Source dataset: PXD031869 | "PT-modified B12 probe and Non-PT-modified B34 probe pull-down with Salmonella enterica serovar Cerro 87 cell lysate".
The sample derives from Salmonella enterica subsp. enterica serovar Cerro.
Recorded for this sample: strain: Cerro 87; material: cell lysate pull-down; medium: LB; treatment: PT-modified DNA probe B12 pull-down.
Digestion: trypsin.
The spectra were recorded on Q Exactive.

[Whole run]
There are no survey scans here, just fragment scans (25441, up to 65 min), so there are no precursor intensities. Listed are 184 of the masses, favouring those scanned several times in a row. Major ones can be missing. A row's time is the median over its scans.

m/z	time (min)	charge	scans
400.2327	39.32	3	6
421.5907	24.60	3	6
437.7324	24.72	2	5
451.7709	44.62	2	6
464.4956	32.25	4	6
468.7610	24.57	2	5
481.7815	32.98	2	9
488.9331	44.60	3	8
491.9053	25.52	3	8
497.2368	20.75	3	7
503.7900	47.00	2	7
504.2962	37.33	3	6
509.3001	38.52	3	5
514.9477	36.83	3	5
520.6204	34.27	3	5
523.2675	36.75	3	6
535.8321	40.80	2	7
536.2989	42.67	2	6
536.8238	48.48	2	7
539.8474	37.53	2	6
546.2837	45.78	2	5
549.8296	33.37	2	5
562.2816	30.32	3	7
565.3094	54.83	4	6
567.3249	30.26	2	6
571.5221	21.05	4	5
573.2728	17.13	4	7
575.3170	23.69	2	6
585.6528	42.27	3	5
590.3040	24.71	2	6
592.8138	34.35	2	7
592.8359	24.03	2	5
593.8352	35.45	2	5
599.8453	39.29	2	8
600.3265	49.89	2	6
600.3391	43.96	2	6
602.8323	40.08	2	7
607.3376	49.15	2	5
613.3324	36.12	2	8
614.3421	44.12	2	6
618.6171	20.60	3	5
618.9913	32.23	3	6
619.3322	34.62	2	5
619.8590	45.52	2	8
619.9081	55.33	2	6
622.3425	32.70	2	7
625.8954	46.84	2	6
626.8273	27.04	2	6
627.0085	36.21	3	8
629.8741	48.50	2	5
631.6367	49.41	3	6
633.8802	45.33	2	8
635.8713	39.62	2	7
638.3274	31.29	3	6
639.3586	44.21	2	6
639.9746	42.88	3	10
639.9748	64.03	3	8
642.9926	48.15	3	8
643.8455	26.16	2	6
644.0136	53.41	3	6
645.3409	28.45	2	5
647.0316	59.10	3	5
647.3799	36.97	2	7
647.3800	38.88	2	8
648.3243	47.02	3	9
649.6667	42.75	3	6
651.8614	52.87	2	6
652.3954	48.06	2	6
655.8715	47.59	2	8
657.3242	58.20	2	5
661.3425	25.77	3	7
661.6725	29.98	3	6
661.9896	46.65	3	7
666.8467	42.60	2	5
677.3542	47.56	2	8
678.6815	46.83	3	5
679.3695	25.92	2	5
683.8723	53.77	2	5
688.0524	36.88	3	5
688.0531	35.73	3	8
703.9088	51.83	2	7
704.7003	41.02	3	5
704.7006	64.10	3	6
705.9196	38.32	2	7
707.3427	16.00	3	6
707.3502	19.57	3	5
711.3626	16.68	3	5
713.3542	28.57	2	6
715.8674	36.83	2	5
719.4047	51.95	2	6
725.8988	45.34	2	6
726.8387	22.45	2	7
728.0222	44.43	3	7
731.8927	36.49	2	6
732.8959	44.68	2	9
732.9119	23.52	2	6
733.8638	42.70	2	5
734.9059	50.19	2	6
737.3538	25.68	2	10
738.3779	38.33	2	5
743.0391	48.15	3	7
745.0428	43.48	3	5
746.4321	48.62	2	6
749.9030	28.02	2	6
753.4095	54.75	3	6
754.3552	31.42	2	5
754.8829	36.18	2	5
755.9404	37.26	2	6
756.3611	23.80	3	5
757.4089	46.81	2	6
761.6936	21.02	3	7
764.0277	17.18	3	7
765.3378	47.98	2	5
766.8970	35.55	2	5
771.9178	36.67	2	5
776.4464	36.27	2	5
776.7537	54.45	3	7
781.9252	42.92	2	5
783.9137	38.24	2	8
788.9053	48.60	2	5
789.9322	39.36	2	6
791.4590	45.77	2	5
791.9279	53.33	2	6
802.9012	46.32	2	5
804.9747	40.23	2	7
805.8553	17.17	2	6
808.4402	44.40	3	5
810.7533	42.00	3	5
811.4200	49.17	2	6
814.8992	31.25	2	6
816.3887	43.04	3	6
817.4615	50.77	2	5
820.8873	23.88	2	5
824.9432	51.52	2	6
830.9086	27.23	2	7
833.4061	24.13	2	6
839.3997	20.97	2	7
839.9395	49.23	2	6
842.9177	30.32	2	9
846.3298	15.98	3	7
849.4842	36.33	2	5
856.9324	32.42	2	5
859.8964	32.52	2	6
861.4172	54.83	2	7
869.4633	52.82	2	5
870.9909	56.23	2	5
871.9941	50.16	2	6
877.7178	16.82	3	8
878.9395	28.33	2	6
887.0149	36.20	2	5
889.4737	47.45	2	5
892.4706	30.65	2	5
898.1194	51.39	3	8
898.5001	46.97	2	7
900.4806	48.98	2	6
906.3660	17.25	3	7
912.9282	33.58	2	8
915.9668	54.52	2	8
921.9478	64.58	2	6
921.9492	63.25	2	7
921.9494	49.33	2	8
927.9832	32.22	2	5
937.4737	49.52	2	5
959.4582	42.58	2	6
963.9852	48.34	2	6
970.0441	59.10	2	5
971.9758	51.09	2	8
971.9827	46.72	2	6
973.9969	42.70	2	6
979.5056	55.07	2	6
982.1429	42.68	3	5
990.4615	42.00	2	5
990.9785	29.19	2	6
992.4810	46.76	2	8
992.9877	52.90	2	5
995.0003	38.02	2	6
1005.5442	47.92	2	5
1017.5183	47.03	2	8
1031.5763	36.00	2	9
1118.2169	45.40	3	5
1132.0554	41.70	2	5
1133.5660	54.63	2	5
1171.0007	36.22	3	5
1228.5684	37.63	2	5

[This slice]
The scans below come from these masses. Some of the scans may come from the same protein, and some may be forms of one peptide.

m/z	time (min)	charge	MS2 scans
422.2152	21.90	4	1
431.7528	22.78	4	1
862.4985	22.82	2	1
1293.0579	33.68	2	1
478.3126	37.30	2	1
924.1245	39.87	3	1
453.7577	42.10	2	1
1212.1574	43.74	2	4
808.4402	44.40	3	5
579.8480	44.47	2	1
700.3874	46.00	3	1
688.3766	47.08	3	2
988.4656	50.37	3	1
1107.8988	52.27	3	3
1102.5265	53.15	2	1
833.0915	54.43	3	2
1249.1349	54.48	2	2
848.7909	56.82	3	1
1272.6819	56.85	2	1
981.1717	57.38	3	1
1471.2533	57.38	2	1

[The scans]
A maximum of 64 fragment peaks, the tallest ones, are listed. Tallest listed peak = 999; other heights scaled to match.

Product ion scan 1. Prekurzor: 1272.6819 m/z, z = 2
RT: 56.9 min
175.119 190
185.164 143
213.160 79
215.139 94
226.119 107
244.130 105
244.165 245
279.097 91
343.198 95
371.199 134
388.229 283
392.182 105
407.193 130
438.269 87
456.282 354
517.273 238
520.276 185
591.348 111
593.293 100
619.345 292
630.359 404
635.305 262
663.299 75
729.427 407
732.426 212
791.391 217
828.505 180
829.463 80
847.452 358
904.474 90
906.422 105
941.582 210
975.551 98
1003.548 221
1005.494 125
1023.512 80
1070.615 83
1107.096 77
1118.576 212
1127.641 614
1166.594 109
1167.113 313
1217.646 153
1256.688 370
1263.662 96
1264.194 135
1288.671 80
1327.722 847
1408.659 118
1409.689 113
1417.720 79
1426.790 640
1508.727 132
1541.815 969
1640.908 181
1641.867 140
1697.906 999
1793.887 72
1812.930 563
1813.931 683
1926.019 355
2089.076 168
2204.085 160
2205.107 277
Potential peptides:
#1 LVKDYLDGVDVAEGELVVLENVR	99%
From: Phosphoglycerate kinase (pgk, P65702)
Identified fragments: 175.119 y1, 185.164 a2, 213.160 b2, 244.130 KD internal, 279.097 DY internal, 343.198 VKD internal, 371.199 y3-NH3, 388.229 y3, 392.182 DYL internal, 407.193 KDY internal, 438.269 b4-H2O, 456.282 b4, 517.273 y4, 520.276 KDYL internal, 591.348 a5, 619.345 b5, 630.359 y5, 729.427 y6, 732.426 b6, 828.505 y7, 847.452 b7, 904.474 b8, 941.582 y8, 975.551 a9, 1003.548 b9, 1070.615 y9, 1118.576 b10, 1127.641 y10, 1166.594 y21²⁺, 1217.646 b11, 1256.688 y11, 1263.662 p-H2O²⁺, 1288.671 b12, 1327.722 y12, 1417.720 b13, 1426.790 y13, 1541.815 y14, 1640.908 y15, 1697.906 y16, 1812.930 y17, 1813.931 y17 iso1, 1926.019 y18, 2089.076 y19, 2204.085 y20

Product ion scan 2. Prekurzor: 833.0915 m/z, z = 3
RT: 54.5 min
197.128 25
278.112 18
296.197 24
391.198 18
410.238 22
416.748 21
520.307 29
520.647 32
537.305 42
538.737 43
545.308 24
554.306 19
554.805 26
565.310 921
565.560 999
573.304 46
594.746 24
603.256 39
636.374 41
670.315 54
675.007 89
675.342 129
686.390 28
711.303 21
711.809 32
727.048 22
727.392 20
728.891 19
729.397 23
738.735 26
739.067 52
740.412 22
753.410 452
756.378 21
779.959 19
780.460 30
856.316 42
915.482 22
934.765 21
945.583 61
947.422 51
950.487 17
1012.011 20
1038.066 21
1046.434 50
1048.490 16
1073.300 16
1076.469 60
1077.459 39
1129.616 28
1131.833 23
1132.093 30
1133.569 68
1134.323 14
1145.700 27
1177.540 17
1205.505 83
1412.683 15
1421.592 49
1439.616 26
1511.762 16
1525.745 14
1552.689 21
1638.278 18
Potential peptides:
#1 RPTEGEYNEEFSLLPVVNYLK	99%
From: Phosphoglycerate kinase (pgk, P65702)
Identified fragments: 416.748 y7²⁺, 537.305 y4, 538.737 b9²⁺, 594.746 b10-NH3²⁺, 603.256 b10²⁺, 636.374 y5, 670.315 b6, 711.303 b12-H2O²⁺, 711.809 b12-H2O²⁺ iso1, 945.583 y8, 947.422 b8, 1076.469 b9, 1145.700 y10, 1205.505 b10, 1421.592 b12-H2O, 1439.616 b12, 1552.689 b13

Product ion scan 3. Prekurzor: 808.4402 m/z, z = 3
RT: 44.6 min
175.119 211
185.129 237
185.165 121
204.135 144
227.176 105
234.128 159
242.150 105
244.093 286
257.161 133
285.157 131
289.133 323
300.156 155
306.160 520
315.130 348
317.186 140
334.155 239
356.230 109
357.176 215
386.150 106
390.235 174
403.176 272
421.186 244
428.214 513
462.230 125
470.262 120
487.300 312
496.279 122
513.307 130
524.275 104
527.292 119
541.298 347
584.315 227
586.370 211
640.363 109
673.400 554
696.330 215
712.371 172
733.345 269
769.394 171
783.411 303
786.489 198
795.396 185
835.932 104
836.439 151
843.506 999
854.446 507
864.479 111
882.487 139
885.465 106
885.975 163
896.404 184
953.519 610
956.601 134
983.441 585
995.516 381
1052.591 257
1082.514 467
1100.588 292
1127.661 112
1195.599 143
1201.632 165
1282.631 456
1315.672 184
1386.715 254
Potential peptides:
#1 IADQLIVGGGIANTFVAAQGHSVGK	99%
From: Phosphoglycerate kinase (pgk, P65702)
Identified fragments: 185.129 b2, 204.135 y2, 242.150 GIA internal, 285.157 GGGI internal, 300.156 b3, 315.130 ADQ internal, 357.176 DQL internal, 390.235 y4, 428.214 b4, 470.262 DQLI internal, 513.307 a5, 524.275 b5-NH3, 527.292 y5, 541.298 b5, 584.315 y6, 712.371 y7, 783.411 y8, 835.932 y18²⁺, 836.439 y9-H2O, 854.446 y9, 885.465 y19²⁺, 953.519 y10, 1100.588 y11, 1201.632 y12, 1315.672 y13, 1386.715 y14

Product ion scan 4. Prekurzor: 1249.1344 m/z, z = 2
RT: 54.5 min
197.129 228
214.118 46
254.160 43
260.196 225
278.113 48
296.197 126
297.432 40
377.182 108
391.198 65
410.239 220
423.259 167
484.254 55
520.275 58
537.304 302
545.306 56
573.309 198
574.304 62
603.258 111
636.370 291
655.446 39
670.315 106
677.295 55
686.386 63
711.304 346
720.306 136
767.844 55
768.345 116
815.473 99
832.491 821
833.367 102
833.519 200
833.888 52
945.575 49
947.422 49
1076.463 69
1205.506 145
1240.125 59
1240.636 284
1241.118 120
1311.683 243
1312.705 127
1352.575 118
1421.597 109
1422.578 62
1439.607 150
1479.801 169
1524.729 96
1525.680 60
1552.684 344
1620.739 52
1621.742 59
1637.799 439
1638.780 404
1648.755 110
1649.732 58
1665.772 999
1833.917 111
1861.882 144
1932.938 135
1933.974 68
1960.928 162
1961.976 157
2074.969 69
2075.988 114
The same neutral mass as scan 2, in a different charge state and at about the same time. Shared peaks include scan 2's b9, b10, b10²⁺, b12, b13, y4, y5 and y8.
Potential peptides:
#1 RPTEGEYNEEFSLLPVVNYLK	99%
From: Phosphoglycerate kinase (pgk, P65702)
Identified fragments: 197.129 PV internal, 214.118 VN internal, 254.160 b2, 260.196 y2, 278.113 YN internal, 296.197 PVV internal, 377.182 VNY internal, 391.198 NYL internal, 410.239 PVVN internal, 423.259 y3, 484.254 b4, 520.275 y4-NH3, 537.304 y4, 603.258 b10²⁺, 636.370 y5, 670.315 b6, 686.386 PVVNYL internal, 711.304 b12-H2O²⁺, 720.306 b12²⁺, 767.844 b13-H2O²⁺, 815.473 y7-NH3, 832.491 y7, 945.575 y8, 947.422 b8, 1076.463 b9, 1205.506 b10, 1240.125 p-H2O²⁺, 1352.575 b11, 1421.597 b12-H2O, 1422.578 b12-NH3, 1439.607 b12, 1552.684 b13, 1648.755 b14-NH3, 1665.772 b14, 1861.882 b16

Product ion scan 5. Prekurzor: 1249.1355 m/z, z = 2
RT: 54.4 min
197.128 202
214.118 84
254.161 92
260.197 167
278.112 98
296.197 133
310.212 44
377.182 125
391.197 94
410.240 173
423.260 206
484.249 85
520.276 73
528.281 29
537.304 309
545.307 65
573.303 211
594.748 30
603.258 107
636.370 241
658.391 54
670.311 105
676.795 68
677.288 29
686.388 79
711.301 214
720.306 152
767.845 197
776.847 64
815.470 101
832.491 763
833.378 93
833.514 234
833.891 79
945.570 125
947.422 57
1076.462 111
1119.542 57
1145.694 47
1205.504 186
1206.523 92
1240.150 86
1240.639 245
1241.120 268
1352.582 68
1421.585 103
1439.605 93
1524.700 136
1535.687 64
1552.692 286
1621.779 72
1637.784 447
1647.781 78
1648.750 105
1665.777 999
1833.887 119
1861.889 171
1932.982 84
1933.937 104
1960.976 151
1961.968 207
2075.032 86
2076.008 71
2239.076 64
The same precursor as scan 4 and at about the same time. Recurring here: that scan's b14, b16, y2, y3, y4, y5, y7 and y8.
Potential peptides:
#1 RPTEGEYNEEFSLLPVVNYLK	99%
From: Phosphoglycerate kinase (pgk, P65702)
Identified fragments: 197.128 PV internal, 214.118 VN internal, 254.161 b2, 260.197 y2, 278.112 YN internal, 296.197 PVV internal, 310.212 LPV internal, 377.182 VNY internal, 391.197 NYL internal, 410.240 PVVN internal, 423.260 y3, 484.249 b4, 520.276 y4-NH3, 537.304 y4, 573.303 PVVNY internal, 594.748 b10-NH3²⁺, 603.258 b10²⁺, 636.370 y5, 670.311 b6, 676.795 b11²⁺, 686.388 PVVNYL internal, 711.301 b12-H2O²⁺, 720.306 b12²⁺, 767.845 b13-H2O²⁺, 776.847 b13²⁺, 815.470 y7-NH3, 832.491 y7, 833.378 b7, 945.570 y8, 947.422 b8, 1076.462 b9, 1119.542 b19²⁺, 1145.694 y10, 1205.504 b10, 1352.582 b11, 1421.585 b12-H2O, 1439.605 b12, 1524.700 a13, 1552.692 b13, 1637.784 a14, 1647.781 b14-H2O, 1648.750 b14-NH3, 1665.777 b14, 1861.889 b16, 1960.976 b17, 1961.968 b17 iso1, 2075.032 b18

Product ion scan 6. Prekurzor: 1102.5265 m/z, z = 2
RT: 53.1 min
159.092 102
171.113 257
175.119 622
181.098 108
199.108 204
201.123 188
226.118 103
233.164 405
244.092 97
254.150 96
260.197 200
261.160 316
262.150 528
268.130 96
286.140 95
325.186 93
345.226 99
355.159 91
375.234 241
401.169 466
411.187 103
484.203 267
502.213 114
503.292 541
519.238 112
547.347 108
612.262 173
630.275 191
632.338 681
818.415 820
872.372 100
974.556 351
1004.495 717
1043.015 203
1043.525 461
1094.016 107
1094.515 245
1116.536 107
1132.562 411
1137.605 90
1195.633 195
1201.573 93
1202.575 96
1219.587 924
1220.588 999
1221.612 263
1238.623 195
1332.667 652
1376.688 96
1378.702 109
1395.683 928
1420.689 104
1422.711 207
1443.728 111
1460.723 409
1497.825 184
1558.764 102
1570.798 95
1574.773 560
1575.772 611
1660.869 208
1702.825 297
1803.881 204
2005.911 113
Potential peptides: no peptide assigned

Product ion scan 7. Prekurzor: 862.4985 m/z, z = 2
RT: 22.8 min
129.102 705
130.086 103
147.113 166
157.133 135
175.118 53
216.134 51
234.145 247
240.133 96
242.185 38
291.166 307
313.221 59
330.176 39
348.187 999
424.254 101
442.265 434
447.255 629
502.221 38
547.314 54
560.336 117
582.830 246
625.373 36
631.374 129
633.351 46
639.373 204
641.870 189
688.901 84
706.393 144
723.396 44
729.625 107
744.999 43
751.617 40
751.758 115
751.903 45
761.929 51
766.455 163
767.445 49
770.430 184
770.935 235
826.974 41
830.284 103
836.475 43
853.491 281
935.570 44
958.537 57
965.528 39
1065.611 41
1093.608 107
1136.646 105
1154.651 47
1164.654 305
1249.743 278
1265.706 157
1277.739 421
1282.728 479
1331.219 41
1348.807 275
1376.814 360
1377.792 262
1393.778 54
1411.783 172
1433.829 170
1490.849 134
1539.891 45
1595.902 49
Potential peptides:
#1 ALKEPARPMVAIVGGSK	99%
From: Phosphoglycerate kinase (pgk, P65702)
Identified fragments: 129.102 y1-H2O, 130.086 y1-NH3, 147.113 y1, 157.133 a2, 216.134 y2-H2O, 234.145 y2, 242.185 LK internal, 291.166 y3, 313.221 b3, 330.176 y4-H2O, 348.187 y4, 424.254 b4-H2O, 442.265 b4, 447.255 y5, 547.314 b10²⁺, 560.336 y6, 582.830 b11²⁺, 631.374 y7, 633.351 y13-NH3²⁺, 639.373 b12²⁺, 641.870 y13²⁺, 688.901 b13²⁺, 706.393 y14²⁺, 761.929 y15-NH3²⁺, 766.455 b7, 770.430 y15²⁺, 770.935 y15²⁺ iso1, 826.974 y16²⁺, 853.491 p-H2O²⁺, 958.537 y10, 1093.608 b10, 1164.654 b11, 1249.743 a12, 1265.706 y13-NH3, 1277.739 b12, 1282.728 y13, 1348.807 a13, 1376.814 b13, 1411.783 y14, 1433.829 b14, 1490.849 b15

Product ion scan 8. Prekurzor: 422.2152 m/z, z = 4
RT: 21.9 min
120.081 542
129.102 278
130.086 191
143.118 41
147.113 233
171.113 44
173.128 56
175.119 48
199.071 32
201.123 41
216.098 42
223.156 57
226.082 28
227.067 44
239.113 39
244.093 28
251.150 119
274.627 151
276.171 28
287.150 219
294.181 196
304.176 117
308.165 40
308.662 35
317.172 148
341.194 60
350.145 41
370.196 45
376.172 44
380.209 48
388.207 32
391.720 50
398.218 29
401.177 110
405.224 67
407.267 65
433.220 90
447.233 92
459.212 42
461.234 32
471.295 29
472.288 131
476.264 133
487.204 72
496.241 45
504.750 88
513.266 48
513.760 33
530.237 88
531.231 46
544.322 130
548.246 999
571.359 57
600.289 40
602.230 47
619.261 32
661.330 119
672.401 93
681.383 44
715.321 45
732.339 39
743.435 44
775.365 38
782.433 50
Potential peptides:
#1 FREDLNETHHLFK	99%
From: Protease SohB (sohB, A0A2T9QFK5)
Identified fragments: 120.081 immonium F, 129.102 y1-H2O, 130.086 y1-NH3, 147.113 y1, 216.098 NE-CO internal, 223.156 HL-CO internal, 226.082 NE-H2O internal, 239.113 TH internal, 244.093 NE internal, 251.150 HL internal, 274.627 b4²⁺, 276.171 y2-H2O, 287.150 b2-NH3, 294.181 y2, 304.176 b2, 341.194 y5²⁺, 376.172 THH internal, 380.209 y9³⁺, 388.207 HHL internal, 391.720 y6²⁺, 398.218 HLF internal, 401.177 RED internal, 405.224 a3, 407.267 y3, 433.220 b3, 447.233 y7-H2O²⁺, 504.750 y8-NH3²⁺, 513.266 y8²⁺, 530.237 b4-H2O, 544.322 y4, 548.246 b4, 661.330 b5, 681.383 y5, 775.365 b6, 782.433 y6

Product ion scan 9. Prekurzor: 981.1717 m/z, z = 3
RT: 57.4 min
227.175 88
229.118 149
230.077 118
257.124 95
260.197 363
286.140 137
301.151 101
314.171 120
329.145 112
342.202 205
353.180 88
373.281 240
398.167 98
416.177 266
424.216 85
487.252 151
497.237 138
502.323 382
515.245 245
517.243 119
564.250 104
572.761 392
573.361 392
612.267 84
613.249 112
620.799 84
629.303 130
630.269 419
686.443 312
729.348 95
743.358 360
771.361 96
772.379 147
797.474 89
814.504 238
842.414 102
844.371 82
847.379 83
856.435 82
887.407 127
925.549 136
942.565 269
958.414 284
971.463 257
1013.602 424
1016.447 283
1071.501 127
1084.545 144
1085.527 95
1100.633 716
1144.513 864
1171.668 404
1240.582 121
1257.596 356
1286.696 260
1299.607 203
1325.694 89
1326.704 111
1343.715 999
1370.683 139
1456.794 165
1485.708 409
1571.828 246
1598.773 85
Potential peptides:
#1 SVNDVKEDEQILDIGDASAQQLAEILK	99%
From: Phosphoglycerate kinase (pgk, P65702)
Identified fragments: 227.175 IL internal, 229.118 LD internal, 230.077 ND internal, 257.124 QQ internal, 260.197 y2, 286.140 DIG internal, 301.151 b3, 314.171 LAE internal, 329.145 VND internal, 342.202 ILD internal, 373.281 y3, 398.167 b4-H2O, 416.177 b4, 487.252 a5, 497.237 b5-H2O, 502.323 y4, 515.245 b5, 564.250 b10-NH3²⁺, 572.761 b10²⁺, 573.361 y5, 629.303 b11²⁺, 686.443 y6, 743.358 b13²⁺, 772.379 b7, 797.474 y7-NH3, 814.504 y7, 887.407 b8, 942.565 y8, 1013.602 y9, 1016.447 b9, 1100.633 y10, 1144.513 b10, 1171.668 y11, 1257.596 b11, 1286.696 y12, 1325.694 y13-H2O, 1326.704 y13-H2O iso1, 1343.715 y13, 1370.683 b12, 1456.794 y14, 1485.708 b13, 1571.828 y15

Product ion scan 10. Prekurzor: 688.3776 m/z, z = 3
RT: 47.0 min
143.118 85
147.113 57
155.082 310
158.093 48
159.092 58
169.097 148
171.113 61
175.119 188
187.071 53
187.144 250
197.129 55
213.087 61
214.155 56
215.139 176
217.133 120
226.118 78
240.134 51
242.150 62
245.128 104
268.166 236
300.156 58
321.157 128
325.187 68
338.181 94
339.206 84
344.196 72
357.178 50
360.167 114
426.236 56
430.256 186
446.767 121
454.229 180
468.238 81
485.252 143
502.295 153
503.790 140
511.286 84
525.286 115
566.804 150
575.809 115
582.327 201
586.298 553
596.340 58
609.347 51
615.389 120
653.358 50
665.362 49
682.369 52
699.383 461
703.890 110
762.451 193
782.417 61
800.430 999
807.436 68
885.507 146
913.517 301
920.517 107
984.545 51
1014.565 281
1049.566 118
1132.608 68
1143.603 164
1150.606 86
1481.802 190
Potential peptides: no peptide assigned

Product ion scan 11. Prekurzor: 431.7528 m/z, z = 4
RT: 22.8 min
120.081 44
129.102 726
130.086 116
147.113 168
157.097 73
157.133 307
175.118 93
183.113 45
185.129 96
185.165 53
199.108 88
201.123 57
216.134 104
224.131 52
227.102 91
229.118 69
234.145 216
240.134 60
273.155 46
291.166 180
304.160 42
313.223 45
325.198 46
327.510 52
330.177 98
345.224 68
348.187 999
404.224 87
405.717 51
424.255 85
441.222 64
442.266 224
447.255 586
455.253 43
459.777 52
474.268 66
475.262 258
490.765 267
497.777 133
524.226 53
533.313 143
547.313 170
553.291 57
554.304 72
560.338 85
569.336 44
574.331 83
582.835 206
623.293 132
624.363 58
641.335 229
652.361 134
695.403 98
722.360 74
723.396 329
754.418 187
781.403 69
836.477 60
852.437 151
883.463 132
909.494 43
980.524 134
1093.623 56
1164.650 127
Same neutral mass as scan 7, at another charge and at about the same time. Shared peaks include that scan's b11, b11²⁺, y1, y2, y3, y4, y5 and y6.
Potential peptides:
#1 ALKEPARPMVAIVGGSK	99%
From: Phosphoglycerate kinase (pgk, P65702)
Identified fragments: 129.102 y1-H2O, 130.086 y1-NH3, 147.113 y1, 157.097 VG internal, 157.133 a2, 185.129 b2, 199.108 EP-CO internal, 216.134 y2-H2O, 224.131 y5²⁺, 227.102 EP internal, 234.145 y2, 273.155 y3-H2O, 291.166 y3, 313.223 b3, 325.198 PAR internal, 330.177 y4-H2O, 348.187 y4, 424.255 b4-H2O, 442.266 b4, 447.255 y5, 497.777 b9²⁺, 547.313 b10²⁺, 553.291 PARPM internal, 560.338 y6, 582.835 b11²⁺, 652.361 PARPMV internal, 1093.623 b10, 1164.650 b11

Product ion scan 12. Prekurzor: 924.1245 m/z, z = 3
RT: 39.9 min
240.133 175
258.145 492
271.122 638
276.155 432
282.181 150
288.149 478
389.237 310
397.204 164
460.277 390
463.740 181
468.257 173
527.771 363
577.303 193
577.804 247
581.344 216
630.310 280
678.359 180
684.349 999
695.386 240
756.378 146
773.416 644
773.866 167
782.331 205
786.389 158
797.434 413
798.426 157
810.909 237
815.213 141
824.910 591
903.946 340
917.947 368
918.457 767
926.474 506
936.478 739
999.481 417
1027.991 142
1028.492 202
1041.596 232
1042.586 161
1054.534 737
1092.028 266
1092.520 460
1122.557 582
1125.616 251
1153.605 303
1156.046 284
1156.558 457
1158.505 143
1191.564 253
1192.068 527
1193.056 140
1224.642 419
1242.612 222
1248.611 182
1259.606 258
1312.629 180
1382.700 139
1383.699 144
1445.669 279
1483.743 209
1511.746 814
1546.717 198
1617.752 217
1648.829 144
Potential peptides:
#1 MRPALDIEQVATGEHWYGQQALEK	99%
From: Protease SohB (sohB, A0A2T9QFK5)
Identified fragments: 258.145 y2-H2O, 271.122 b2-NH3, 276.155 y2, 282.181 PAL internal, 288.149 b2, 389.237 y3, 397.204 PALD internal, 460.277 y4, 463.740 b8²⁺, 527.771 b9²⁺, 577.303 b10²⁺, 577.804 b10²⁺ iso1, 630.310 y10²⁺, 684.349 b6, 756.378 b14²⁺, 773.416 y7, 773.866 y13²⁺, 797.434 b7, 824.910 b15²⁺, 917.947 b16²⁺, 918.457 p-NH3³⁺, 926.474 b8, 936.478 y8, 999.481 b17²⁺, 1027.991 b18²⁺, 1028.492 b18²⁺ iso1, 1054.534 b9, 1092.028 b19²⁺, 1092.520 y19-H2O²⁺, 1122.557 y9, 1153.605 b10, 1156.046 b20²⁺, 1191.564 b21²⁺, 1192.068 b21²⁺ iso1, 1224.642 b11, 1259.606 y10, 1312.629 b23²⁺, 1382.700 b13, 1383.699 b13 iso1, 1445.669 y12, 1511.746 b14, 1546.717 y13, 1617.752 y14, 1648.829 b15

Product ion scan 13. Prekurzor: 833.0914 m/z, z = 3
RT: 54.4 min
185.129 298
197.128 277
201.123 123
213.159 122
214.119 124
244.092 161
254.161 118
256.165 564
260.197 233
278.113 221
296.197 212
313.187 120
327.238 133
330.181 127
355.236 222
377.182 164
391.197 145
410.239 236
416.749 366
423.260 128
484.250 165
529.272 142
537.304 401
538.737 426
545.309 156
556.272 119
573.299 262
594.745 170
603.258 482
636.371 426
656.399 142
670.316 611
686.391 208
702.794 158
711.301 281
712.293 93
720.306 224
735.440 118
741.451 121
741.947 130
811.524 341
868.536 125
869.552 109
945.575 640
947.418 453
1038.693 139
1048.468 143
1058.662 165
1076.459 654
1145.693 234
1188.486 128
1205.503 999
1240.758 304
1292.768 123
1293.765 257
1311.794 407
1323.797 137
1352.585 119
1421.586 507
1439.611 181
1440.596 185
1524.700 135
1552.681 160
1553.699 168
The same precursor as scan 2 and at about the same time. Recurring here: scan 2's b10²⁺, b12, b13, y4, y5, y7²⁺, y8 and y10.
Potential peptides:
#1 RPTEGEYNEEFSLLPVVNYLK	99%
From: Phosphoglycerate kinase (pgk, P65702)
Identified fragments: 197.128 PV internal, 201.123 SL internal, 214.119 VN internal, 244.092 NE internal, 254.161 b2, 260.197 y2, 278.113 YN internal, 296.197 PVV internal, 313.187 VVN internal, 377.182 VNY internal, 391.197 NYL internal, 410.239 PVVN internal, 416.749 y7²⁺, 423.260 y3, 484.250 b4, 537.304 y4, 538.737 b9²⁺, 573.299 PVVNY internal, 594.745 b10-NH3²⁺, 603.258 b10²⁺, 636.371 y5, 670.316 b6, 686.391 PVVNYL internal, 711.301 b12-H2O²⁺, 720.306 b12²⁺, 735.440 y6, 945.575 y8, 947.418 b8, 1048.468 a9, 1058.662 y9, 1076.459 b9, 1145.693 y10, 1188.486 b10-NH3, 1205.503 b10, 1292.768 y11, 1352.585 b11, 1421.586 b12-H2O, 1439.611 b12, 1524.700 a13, 1552.681 b13

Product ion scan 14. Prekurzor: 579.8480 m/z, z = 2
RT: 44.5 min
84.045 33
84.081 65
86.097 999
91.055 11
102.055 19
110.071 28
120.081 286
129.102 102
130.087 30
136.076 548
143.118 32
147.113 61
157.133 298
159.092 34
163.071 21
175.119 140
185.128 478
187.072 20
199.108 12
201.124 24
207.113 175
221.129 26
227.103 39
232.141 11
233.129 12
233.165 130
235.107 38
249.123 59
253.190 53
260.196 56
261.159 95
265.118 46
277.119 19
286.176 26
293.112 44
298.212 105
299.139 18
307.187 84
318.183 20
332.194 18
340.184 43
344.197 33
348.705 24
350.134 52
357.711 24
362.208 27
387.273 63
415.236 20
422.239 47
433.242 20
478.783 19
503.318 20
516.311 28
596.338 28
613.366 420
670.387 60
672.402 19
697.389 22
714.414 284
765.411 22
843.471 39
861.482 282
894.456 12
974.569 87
Potential peptides:
#1 LALFTPELVR	99%
From: SgrR family transcriptional regulator (A6E75_06575, A0A2T9Q8D0)
Identified fragments: 84.045 immonium E-H2O, 86.097 immonium L/I, 102.055 immonium E, 120.081 immonium F, 157.133 a2, 175.119 y1, 185.128 b2, 199.108 TP internal, 221.129 FT-CO internal, 227.103 PE internal, 233.165 LF-CO internal, 249.123 FT internal, 261.159 LF internal, 298.212 b3, 307.187 y5²⁺, 332.194 ALF internal, 340.184 PEL internal, 344.197 LFT-H2O internal, 348.705 y6-H2O²⁺, 357.711 y6²⁺, 362.208 LFT internal, 387.273 y3, 422.239 y7-H2O²⁺, 433.242 ALFT internal, 478.783 y8-H2O²⁺, 516.311 y4, 596.338 y5-NH3, 613.366 y5, 697.389 y6-NH3, 714.414 y6, 843.471 y7-H2O, 861.482 y7, 974.569 y8

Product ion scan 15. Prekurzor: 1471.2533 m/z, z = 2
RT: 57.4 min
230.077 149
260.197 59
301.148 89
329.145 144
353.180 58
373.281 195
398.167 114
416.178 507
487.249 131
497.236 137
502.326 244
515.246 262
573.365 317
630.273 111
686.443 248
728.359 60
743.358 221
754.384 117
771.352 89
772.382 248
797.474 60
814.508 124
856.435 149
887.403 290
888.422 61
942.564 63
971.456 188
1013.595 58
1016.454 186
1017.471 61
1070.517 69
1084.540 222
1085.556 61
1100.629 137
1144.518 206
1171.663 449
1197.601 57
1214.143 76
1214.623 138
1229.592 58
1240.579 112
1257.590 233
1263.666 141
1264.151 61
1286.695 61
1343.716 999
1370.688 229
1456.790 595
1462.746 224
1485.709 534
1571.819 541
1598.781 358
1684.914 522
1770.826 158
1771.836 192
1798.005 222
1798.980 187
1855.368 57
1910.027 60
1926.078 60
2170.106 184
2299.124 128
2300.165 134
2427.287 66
Same neutral mass as scan 9, in a different charge state and at about the same time. The peaks in common include that scan's y8, y9, y10, y11, y12, y13, y14 and y15.
Potential peptides:
#1 SVNDVKEDEQILDIGDASAQQLAEILK	99%
From: Phosphoglycerate kinase (pgk, P65702)
Identified fragments: 230.077 ND internal, 260.197 y2, 301.148 b3, 329.145 VND internal, 373.281 y3, 398.167 b4-H2O, 416.178 b4, 487.249 a5, 497.236 b5-H2O, 502.326 y4, 515.246 b5, 573.365 y5, 686.443 y6, 743.358 b13²⁺, 754.384 b7-H2O, 772.382 b7, 797.474 y7-NH3, 814.508 y7, 887.403 b8, 942.564 y8, 1013.595 y9, 1016.454 b9, 1085.556 y20²⁺, 1100.629 y10, 1144.518 b10, 1171.663 y11, 1214.143 y22²⁺, 1240.579 b11-NH3, 1257.590 b11, 1263.666 y23²⁺, 1286.695 y12, 1343.716 y13, 1370.688 b12, 1456.790 y14, 1462.746 p-NH3²⁺, 1485.709 b13, 1571.819 y15, 1598.781 b14, 1684.914 y16, 1770.826 b16, 1771.836 b16 iso1, 1798.005 y17, 1926.078 y18, 2170.106 y20, 2299.124 y21, 2427.287 y22

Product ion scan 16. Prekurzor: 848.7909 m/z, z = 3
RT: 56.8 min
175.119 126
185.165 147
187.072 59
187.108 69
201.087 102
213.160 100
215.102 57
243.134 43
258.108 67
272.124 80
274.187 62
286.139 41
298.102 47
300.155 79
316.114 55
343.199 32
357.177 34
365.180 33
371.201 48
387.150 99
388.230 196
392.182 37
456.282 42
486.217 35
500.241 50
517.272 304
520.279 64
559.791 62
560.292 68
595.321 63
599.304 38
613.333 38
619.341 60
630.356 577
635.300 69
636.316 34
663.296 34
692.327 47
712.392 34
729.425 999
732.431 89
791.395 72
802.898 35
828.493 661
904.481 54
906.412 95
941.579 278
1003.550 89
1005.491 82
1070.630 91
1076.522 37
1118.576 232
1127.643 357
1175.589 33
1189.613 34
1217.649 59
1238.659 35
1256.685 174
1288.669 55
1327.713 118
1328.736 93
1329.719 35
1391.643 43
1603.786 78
The same neutral mass as scan 1, at another charge and at about the same time. Shared peaks include that scan's y5, y6, y7, y8, y9, y10, y11 and y12.
Potential peptides:
#1 LVKDYLDGVDVAEGELVVLENVR	99%
From: Phosphoglycerate kinase (pgk, P65702)
Identified fragments: 175.119 y1, 185.165 a2, 187.072 EG internal, 187.108 VD-CO internal, 201.087 AE internal, 213.160 b2, 215.102 VD internal, 243.134 EL internal, 258.108 AEG internal, 272.124 DGV internal, 274.187 y2, 286.139 LDG internal, 298.102 EGE-H2O internal, 300.155 VAE internal, 316.114 EGE internal, 343.199 VKD internal, 357.177 LEN internal, 371.201 y3-NH3, 387.150 DGVD internal, 388.230 y3, 392.182 DYL internal, 456.282 b4, 500.241 y4-NH3, 517.272 y4, 520.279 KDYL internal, 559.791 b10²⁺, 560.292 b10²⁺ iso1, 613.333 y5-NH3, 619.341 b5, 630.356 y5, 712.392 y6-NH3, 729.425 y6, 732.431 b6, 828.493 y7, 904.481 b8, 941.579 y8, 1003.550 b9, 1070.630 y9, 1118.576 b10, 1127.643 y10, 1217.649 b11, 1256.685 y11, 1288.669 b12, 1327.713 y12, 1603.786 b15

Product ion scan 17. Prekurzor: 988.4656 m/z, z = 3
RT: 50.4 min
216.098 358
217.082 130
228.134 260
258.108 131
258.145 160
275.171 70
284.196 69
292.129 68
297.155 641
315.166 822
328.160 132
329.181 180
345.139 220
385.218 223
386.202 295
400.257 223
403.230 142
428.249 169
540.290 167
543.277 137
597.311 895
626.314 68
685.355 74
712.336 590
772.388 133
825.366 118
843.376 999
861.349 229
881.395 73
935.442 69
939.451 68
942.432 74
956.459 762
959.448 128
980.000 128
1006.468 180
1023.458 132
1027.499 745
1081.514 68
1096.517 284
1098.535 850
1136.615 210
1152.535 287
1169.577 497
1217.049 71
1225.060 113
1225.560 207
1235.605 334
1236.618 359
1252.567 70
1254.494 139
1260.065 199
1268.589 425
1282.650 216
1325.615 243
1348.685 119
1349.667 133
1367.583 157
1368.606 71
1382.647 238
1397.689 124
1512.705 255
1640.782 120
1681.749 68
Potential peptides:
#1 VTNLSEQYQEMKDDLAAALMDGHQQK	99%
From: Protease SohB (sohB, A0A2T9QFK5)
Identified fragments: 216.098 TN internal, 217.082 SE internal, 228.134 NL internal, 258.108 EQ internal, 258.145 y2-NH3, 275.171 y2, 292.129 QY internal, 297.155 b3-H2O, 315.166 b3, 329.181 TNL internal, 345.139 SEQ internal, 385.218 y3-H2O, 386.202 y3-NH3, 400.257 a4, 403.230 y3, 428.249 b4, 540.290 y4, 597.311 y5, 626.314 b6-H2O, 712.336 y6, 772.388 b7, 825.366 y7-H2O, 843.376 y7, 935.442 b8, 939.451 y8-NH3, 942.432 y17-NH3²⁺, 956.459 y8, 1006.468 y18-NH3²⁺, 1027.499 y9, 1081.514 y10-NH3, 1096.517 y19²⁺, 1098.535 y10, 1152.535 y11-NH3, 1169.577 y11, 1225.060 y21²⁺, 1225.560 y21²⁺ iso1, 1260.065 y22-NH3²⁺, 1268.589 y22²⁺, 1282.650 y12, 1397.689 y13, 1512.705 y14, 1640.782 y15, 1681.749 b14

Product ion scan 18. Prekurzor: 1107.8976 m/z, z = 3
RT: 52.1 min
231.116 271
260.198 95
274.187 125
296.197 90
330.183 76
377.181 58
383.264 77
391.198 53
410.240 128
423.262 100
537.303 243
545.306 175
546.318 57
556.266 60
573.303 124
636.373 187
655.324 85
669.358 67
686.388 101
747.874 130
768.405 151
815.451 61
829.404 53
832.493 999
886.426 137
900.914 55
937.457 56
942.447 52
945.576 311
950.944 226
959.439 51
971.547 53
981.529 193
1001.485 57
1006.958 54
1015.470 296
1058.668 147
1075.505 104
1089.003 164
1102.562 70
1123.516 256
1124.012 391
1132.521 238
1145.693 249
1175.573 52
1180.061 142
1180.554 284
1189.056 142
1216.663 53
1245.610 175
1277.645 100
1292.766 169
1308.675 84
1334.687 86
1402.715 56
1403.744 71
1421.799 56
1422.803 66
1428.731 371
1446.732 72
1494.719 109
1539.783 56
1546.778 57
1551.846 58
Relative to scan 5, the neutral mass is about 824.41 Da heavier. Recurring here: that scan's y2, y3, y4, y5, y7, y8 and y10. Shifted by that mass, divided by the ion's charge: scan 5's b4 to 1308.675 (b12 here), b10²⁺ to 1015.470 (b18²⁺ here), b11²⁺ to 1089.003 (b19²⁺ here), b12²⁺ to 1132.521 (b20²⁺ here), b13²⁺ to 1189.056 (b21²⁺ here).
Potential peptides:
#1 VMVTSHLGRPTEGEYNEEFSLLPVVNYLK	99%
From: Phosphoglycerate kinase (pgk, P65702)
Identified fragments: 231.116 b2, 260.198 y2, 296.197 PVV internal, 330.183 b3, 377.181 VNY internal, 391.198 NYL internal, 410.240 PVVN internal, 423.262 y3, 537.303 y4, 573.303 PVVNY internal, 636.373 y5, 655.324 b6, 686.388 PVVNYL internal, 747.874 b14²⁺, 768.405 b7, 829.404 b15²⁺, 832.493 y7, 886.426 b16²⁺, 945.576 y8, 950.944 b17²⁺, 981.529 b9, 1006.958 b18-NH3²⁺, 1015.470 b18²⁺, 1058.668 y9, 1089.003 b19²⁺, 1123.516 b20-H2O²⁺, 1124.012 b20-NH3²⁺, 1132.521 b20²⁺, 1145.693 y10, 1180.061 b21-H2O²⁺, 1180.554 b21-NH3²⁺, 1189.056 b21²⁺, 1245.610 b22²⁺, 1277.645 y22²⁺, 1292.766 y11, 1308.675 b12, 1402.715 y24²⁺, 1421.799 y12, 1422.803 y12 iso1

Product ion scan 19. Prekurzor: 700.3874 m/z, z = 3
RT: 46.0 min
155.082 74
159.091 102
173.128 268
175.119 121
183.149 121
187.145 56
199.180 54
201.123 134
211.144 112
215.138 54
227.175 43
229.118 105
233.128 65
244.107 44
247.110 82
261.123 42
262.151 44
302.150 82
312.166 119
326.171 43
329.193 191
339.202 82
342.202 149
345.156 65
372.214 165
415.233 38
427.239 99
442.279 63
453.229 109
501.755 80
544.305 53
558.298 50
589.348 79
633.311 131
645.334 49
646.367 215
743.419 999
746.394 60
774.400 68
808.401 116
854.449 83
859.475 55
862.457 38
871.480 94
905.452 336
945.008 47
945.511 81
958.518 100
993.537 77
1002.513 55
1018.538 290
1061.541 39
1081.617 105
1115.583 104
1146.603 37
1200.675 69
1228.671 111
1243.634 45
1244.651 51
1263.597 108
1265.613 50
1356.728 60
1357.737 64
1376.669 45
Potential peptides:
#1 IPYYRPLDPLQPGFLPGR	90%
#2 IPYYRPDLPLQPGFLPGR	10%
From: SgrR family transcriptional regulator (A6E75_06575, A0A2T9Q8D0)
Identified fragments (first sequence): 155.082 PG internal, 175.119 y1, 183.149 a2, 201.123 LD-CO internal, 211.144 b2, 229.118 LD internal, 233.128 PY-CO internal, 261.123 PY internal, 302.150 PGF internal, 312.166 y3-NH3, 326.171 PLD internal, 329.193 y3, 339.202 PLQ internal, 372.214 y7²⁺, 415.233 PGFL internal, 442.279 y4, 558.298 b9²⁺, 589.348 y5, 646.367 y6, 743.419 y7, 854.449 y8-NH3, 871.480 y8, 945.008 y16²⁺, 945.511 y16²⁺ iso1, 993.537 y17²⁺, 1018.538 b8, 1081.617 y10, 1115.583 b9, 1200.675 a10, 1228.671 b10, 1356.728 b11, 1357.737 b11 iso1

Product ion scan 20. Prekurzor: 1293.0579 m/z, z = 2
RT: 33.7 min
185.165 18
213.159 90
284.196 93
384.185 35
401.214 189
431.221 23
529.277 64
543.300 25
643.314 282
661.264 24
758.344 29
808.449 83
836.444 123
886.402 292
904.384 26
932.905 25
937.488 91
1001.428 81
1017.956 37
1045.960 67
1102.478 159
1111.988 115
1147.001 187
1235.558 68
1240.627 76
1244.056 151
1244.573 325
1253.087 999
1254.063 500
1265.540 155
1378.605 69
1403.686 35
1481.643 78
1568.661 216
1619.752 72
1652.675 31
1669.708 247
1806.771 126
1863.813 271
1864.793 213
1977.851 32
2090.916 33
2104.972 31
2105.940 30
Potential peptides: no reliable match

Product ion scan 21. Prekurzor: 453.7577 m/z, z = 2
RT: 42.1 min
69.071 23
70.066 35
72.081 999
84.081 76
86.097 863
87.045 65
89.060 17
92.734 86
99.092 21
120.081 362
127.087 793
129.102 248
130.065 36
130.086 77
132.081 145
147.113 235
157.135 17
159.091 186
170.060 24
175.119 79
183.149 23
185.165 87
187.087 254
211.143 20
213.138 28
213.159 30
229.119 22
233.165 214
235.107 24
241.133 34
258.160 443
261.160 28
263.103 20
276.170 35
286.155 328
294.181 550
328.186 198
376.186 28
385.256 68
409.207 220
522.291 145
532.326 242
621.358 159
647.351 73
Potential peptides:
#1 VWVIDFK	99%
From: Protease SohB (sohB, A0A2T9QFK5)
Identified fragments: 72.081 immonium V, 84.081 immonium K-NH3, 86.097 immonium L/I, 120.081 immonium F, 129.102 y1-H2O, 130.086 y1-NH3, 147.113 y1, 159.091 immonium W, 185.165 VI-CO internal, 213.159 VI internal, 229.119 ID internal, 235.107 DF-CO internal, 258.160 a2, 263.103 DF internal, 276.170 y2-H2O, 286.155 b2, 294.181 y2, 328.186 VID internal, 409.207 y3, 522.291 y4, 621.358 y5
Looks chimeric with: IFDFPLR, 2+, precursor 454.26. Ions: 175.119 y1, 261.160 b2, 376.186 b3, 385.256 y3, 532.326 y4, 647.351 y5

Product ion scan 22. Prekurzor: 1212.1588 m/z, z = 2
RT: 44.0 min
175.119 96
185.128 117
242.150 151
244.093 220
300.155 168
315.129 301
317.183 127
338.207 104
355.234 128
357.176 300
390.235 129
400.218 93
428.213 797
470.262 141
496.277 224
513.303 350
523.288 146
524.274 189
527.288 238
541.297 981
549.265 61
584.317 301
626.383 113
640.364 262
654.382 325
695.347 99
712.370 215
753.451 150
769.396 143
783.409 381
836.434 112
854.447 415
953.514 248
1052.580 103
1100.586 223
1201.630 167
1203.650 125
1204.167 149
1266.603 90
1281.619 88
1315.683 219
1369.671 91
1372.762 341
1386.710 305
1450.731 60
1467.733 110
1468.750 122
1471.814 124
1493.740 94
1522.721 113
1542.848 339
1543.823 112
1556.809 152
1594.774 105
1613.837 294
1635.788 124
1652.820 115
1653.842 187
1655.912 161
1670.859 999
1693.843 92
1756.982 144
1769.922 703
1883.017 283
The same neutral mass as scan 3, at another charge. Shared peaks include scan 3's y7, y8, y9, y10, y11, y12, y13 and y14.
Potential peptides:
#1 IADQLIVGGGIANTFVAAQGHSVGK	99%
From: Phosphoglycerate kinase (pgk, P65702)
Identified fragments: 185.128 b2, 242.150 QL internal, 244.093 DQ internal, 300.155 b3, 315.129 ADQ internal, 355.234 QLI internal, 357.176 DQL internal, 390.235 y4, 400.218 a4, 428.213 b4, 470.262 DQLI internal, 513.303 a5, 523.288 b5-H2O, 524.274 b5-NH3, 527.288 y5, 541.297 b5, 584.317 y6, 626.383 a6, 654.382 b6, 695.347 y7-NH3, 712.370 y7, 753.451 b7, 783.409 y8, 836.434 y9-H2O, 854.447 y9, 953.514 y10, 1100.586 y11, 1201.630 y12, 1203.650 p-NH3²⁺, 1315.683 y13, 1386.710 y14, 1556.809 y16, 1613.837 y17, 1653.842 y18-NH3, 1670.859 y18, 1769.922 y19, 1883.017 y20

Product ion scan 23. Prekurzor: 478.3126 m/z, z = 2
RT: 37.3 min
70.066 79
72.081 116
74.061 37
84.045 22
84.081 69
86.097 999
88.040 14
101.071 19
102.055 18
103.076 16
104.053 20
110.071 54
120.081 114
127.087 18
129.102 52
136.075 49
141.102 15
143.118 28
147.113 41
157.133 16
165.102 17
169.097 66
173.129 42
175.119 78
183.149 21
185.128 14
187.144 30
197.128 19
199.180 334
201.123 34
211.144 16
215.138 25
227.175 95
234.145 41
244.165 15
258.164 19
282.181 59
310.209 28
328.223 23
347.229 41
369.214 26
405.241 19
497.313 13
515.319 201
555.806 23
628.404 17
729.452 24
Potential peptides:
#1 LLTLPALSK	99%
From: SgrR family transcriptional regulator (A6E75_06575, A0A2T9Q8D0)
Identified fragments: 70.066 immonium P, 74.061 immonium T, 84.081 immonium K-NH3, 86.097 immonium L/I, 129.102 y1-H2O, 141.102 PA-CO internal, 147.113 y1, 157.133 AL-CO internal, 169.097 PA internal, 183.149 LP-CO internal, 185.128 AL internal, 187.144 LT-CO internal, 197.128 LT-H2O internal, 199.180 a2, 201.123 y4-NH3²⁺, 211.144 LP internal, 215.138 LT internal, 227.175 b2, 234.145 y2, 258.164 y5²⁺, 282.181 LPA internal, 310.209 b3-H2O, 328.223 b3, 347.229 y3, 369.214 PALS internal, 497.313 y5-H2O, 515.319 y5, 628.404 y6, 729.452 y7

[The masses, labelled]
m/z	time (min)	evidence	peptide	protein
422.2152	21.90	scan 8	FREDLNETHHLFK	sohB
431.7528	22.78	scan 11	ALKEPARPMVAIVGGSK	pgk
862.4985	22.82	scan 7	ALKEPARPMVAIVGGSK	pgk
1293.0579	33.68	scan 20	unassigned	-
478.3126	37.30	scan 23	LLTLPALSK	SgrR family transcriptional regulator (A0A2T9Q8D0)
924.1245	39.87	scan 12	MRPALDIEQVATGEHWYGQQALEK	sohB
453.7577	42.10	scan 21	VWVIDFK	sohB
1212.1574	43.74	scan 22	IADQLIVGGGIANTFVAAQGHSVGK	pgk
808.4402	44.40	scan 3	IADQLIVGGGIANTFVAAQGHSVGK	pgk
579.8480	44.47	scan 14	LALFTPELVR	SgrR family transcriptional regulator (A0A2T9Q8D0)
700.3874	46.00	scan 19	IPYYRPLDPLQPGFLPGR	SgrR family transcriptional regulator (A0A2T9Q8D0)
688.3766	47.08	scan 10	unassigned	-
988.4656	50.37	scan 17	VTNLSEQYQEMKDDLAAALMDGHQQK	sohB
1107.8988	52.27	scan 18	VMVTSHLGRPTEGEYNEEFSLLPVVNYLK	pgk
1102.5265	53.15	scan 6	unassigned	-
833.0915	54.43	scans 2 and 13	RPTEGEYNEEFSLLPVVNYLK	pgk
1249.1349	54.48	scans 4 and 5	RPTEGEYNEEFSLLPVVNYLK	pgk
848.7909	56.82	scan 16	LVKDYLDGVDVAEGELVVLENVR	pgk
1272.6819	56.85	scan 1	LVKDYLDGVDVAEGELVVLENVR	pgk
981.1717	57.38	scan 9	SVNDVKEDEQILDIGDASAQQLAEILK	pgk
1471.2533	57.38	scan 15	SVNDVKEDEQILDIGDASAQQLAEILK	pgk

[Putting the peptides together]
- Scans 1, 2, 3, 4, 5, 7, 9, 11, 13, 15, 16, 18 and 22: 6 peptides of Phosphoglycerate kinase (pgk, P65702). These scans cover residues 54-82, 91-113, 177-193, 207-231 and 273-299 of its 387 residues.
- Scans 8, 12, 17 and 21: 4 peptides of Protease SohB (sohB, A0A2T9QFK5). These scans cover residues 43-68, 102-108, 246-258 and 264-287 of its 348 residues.
- Scans 14, 19 and 23: 3 peptides of SgrR family transcriptional regulator (A6E75_06575, A0A2T9Q8D0). These scans cover residues 125-142, 210-218 and 271-280 of its 566 residues.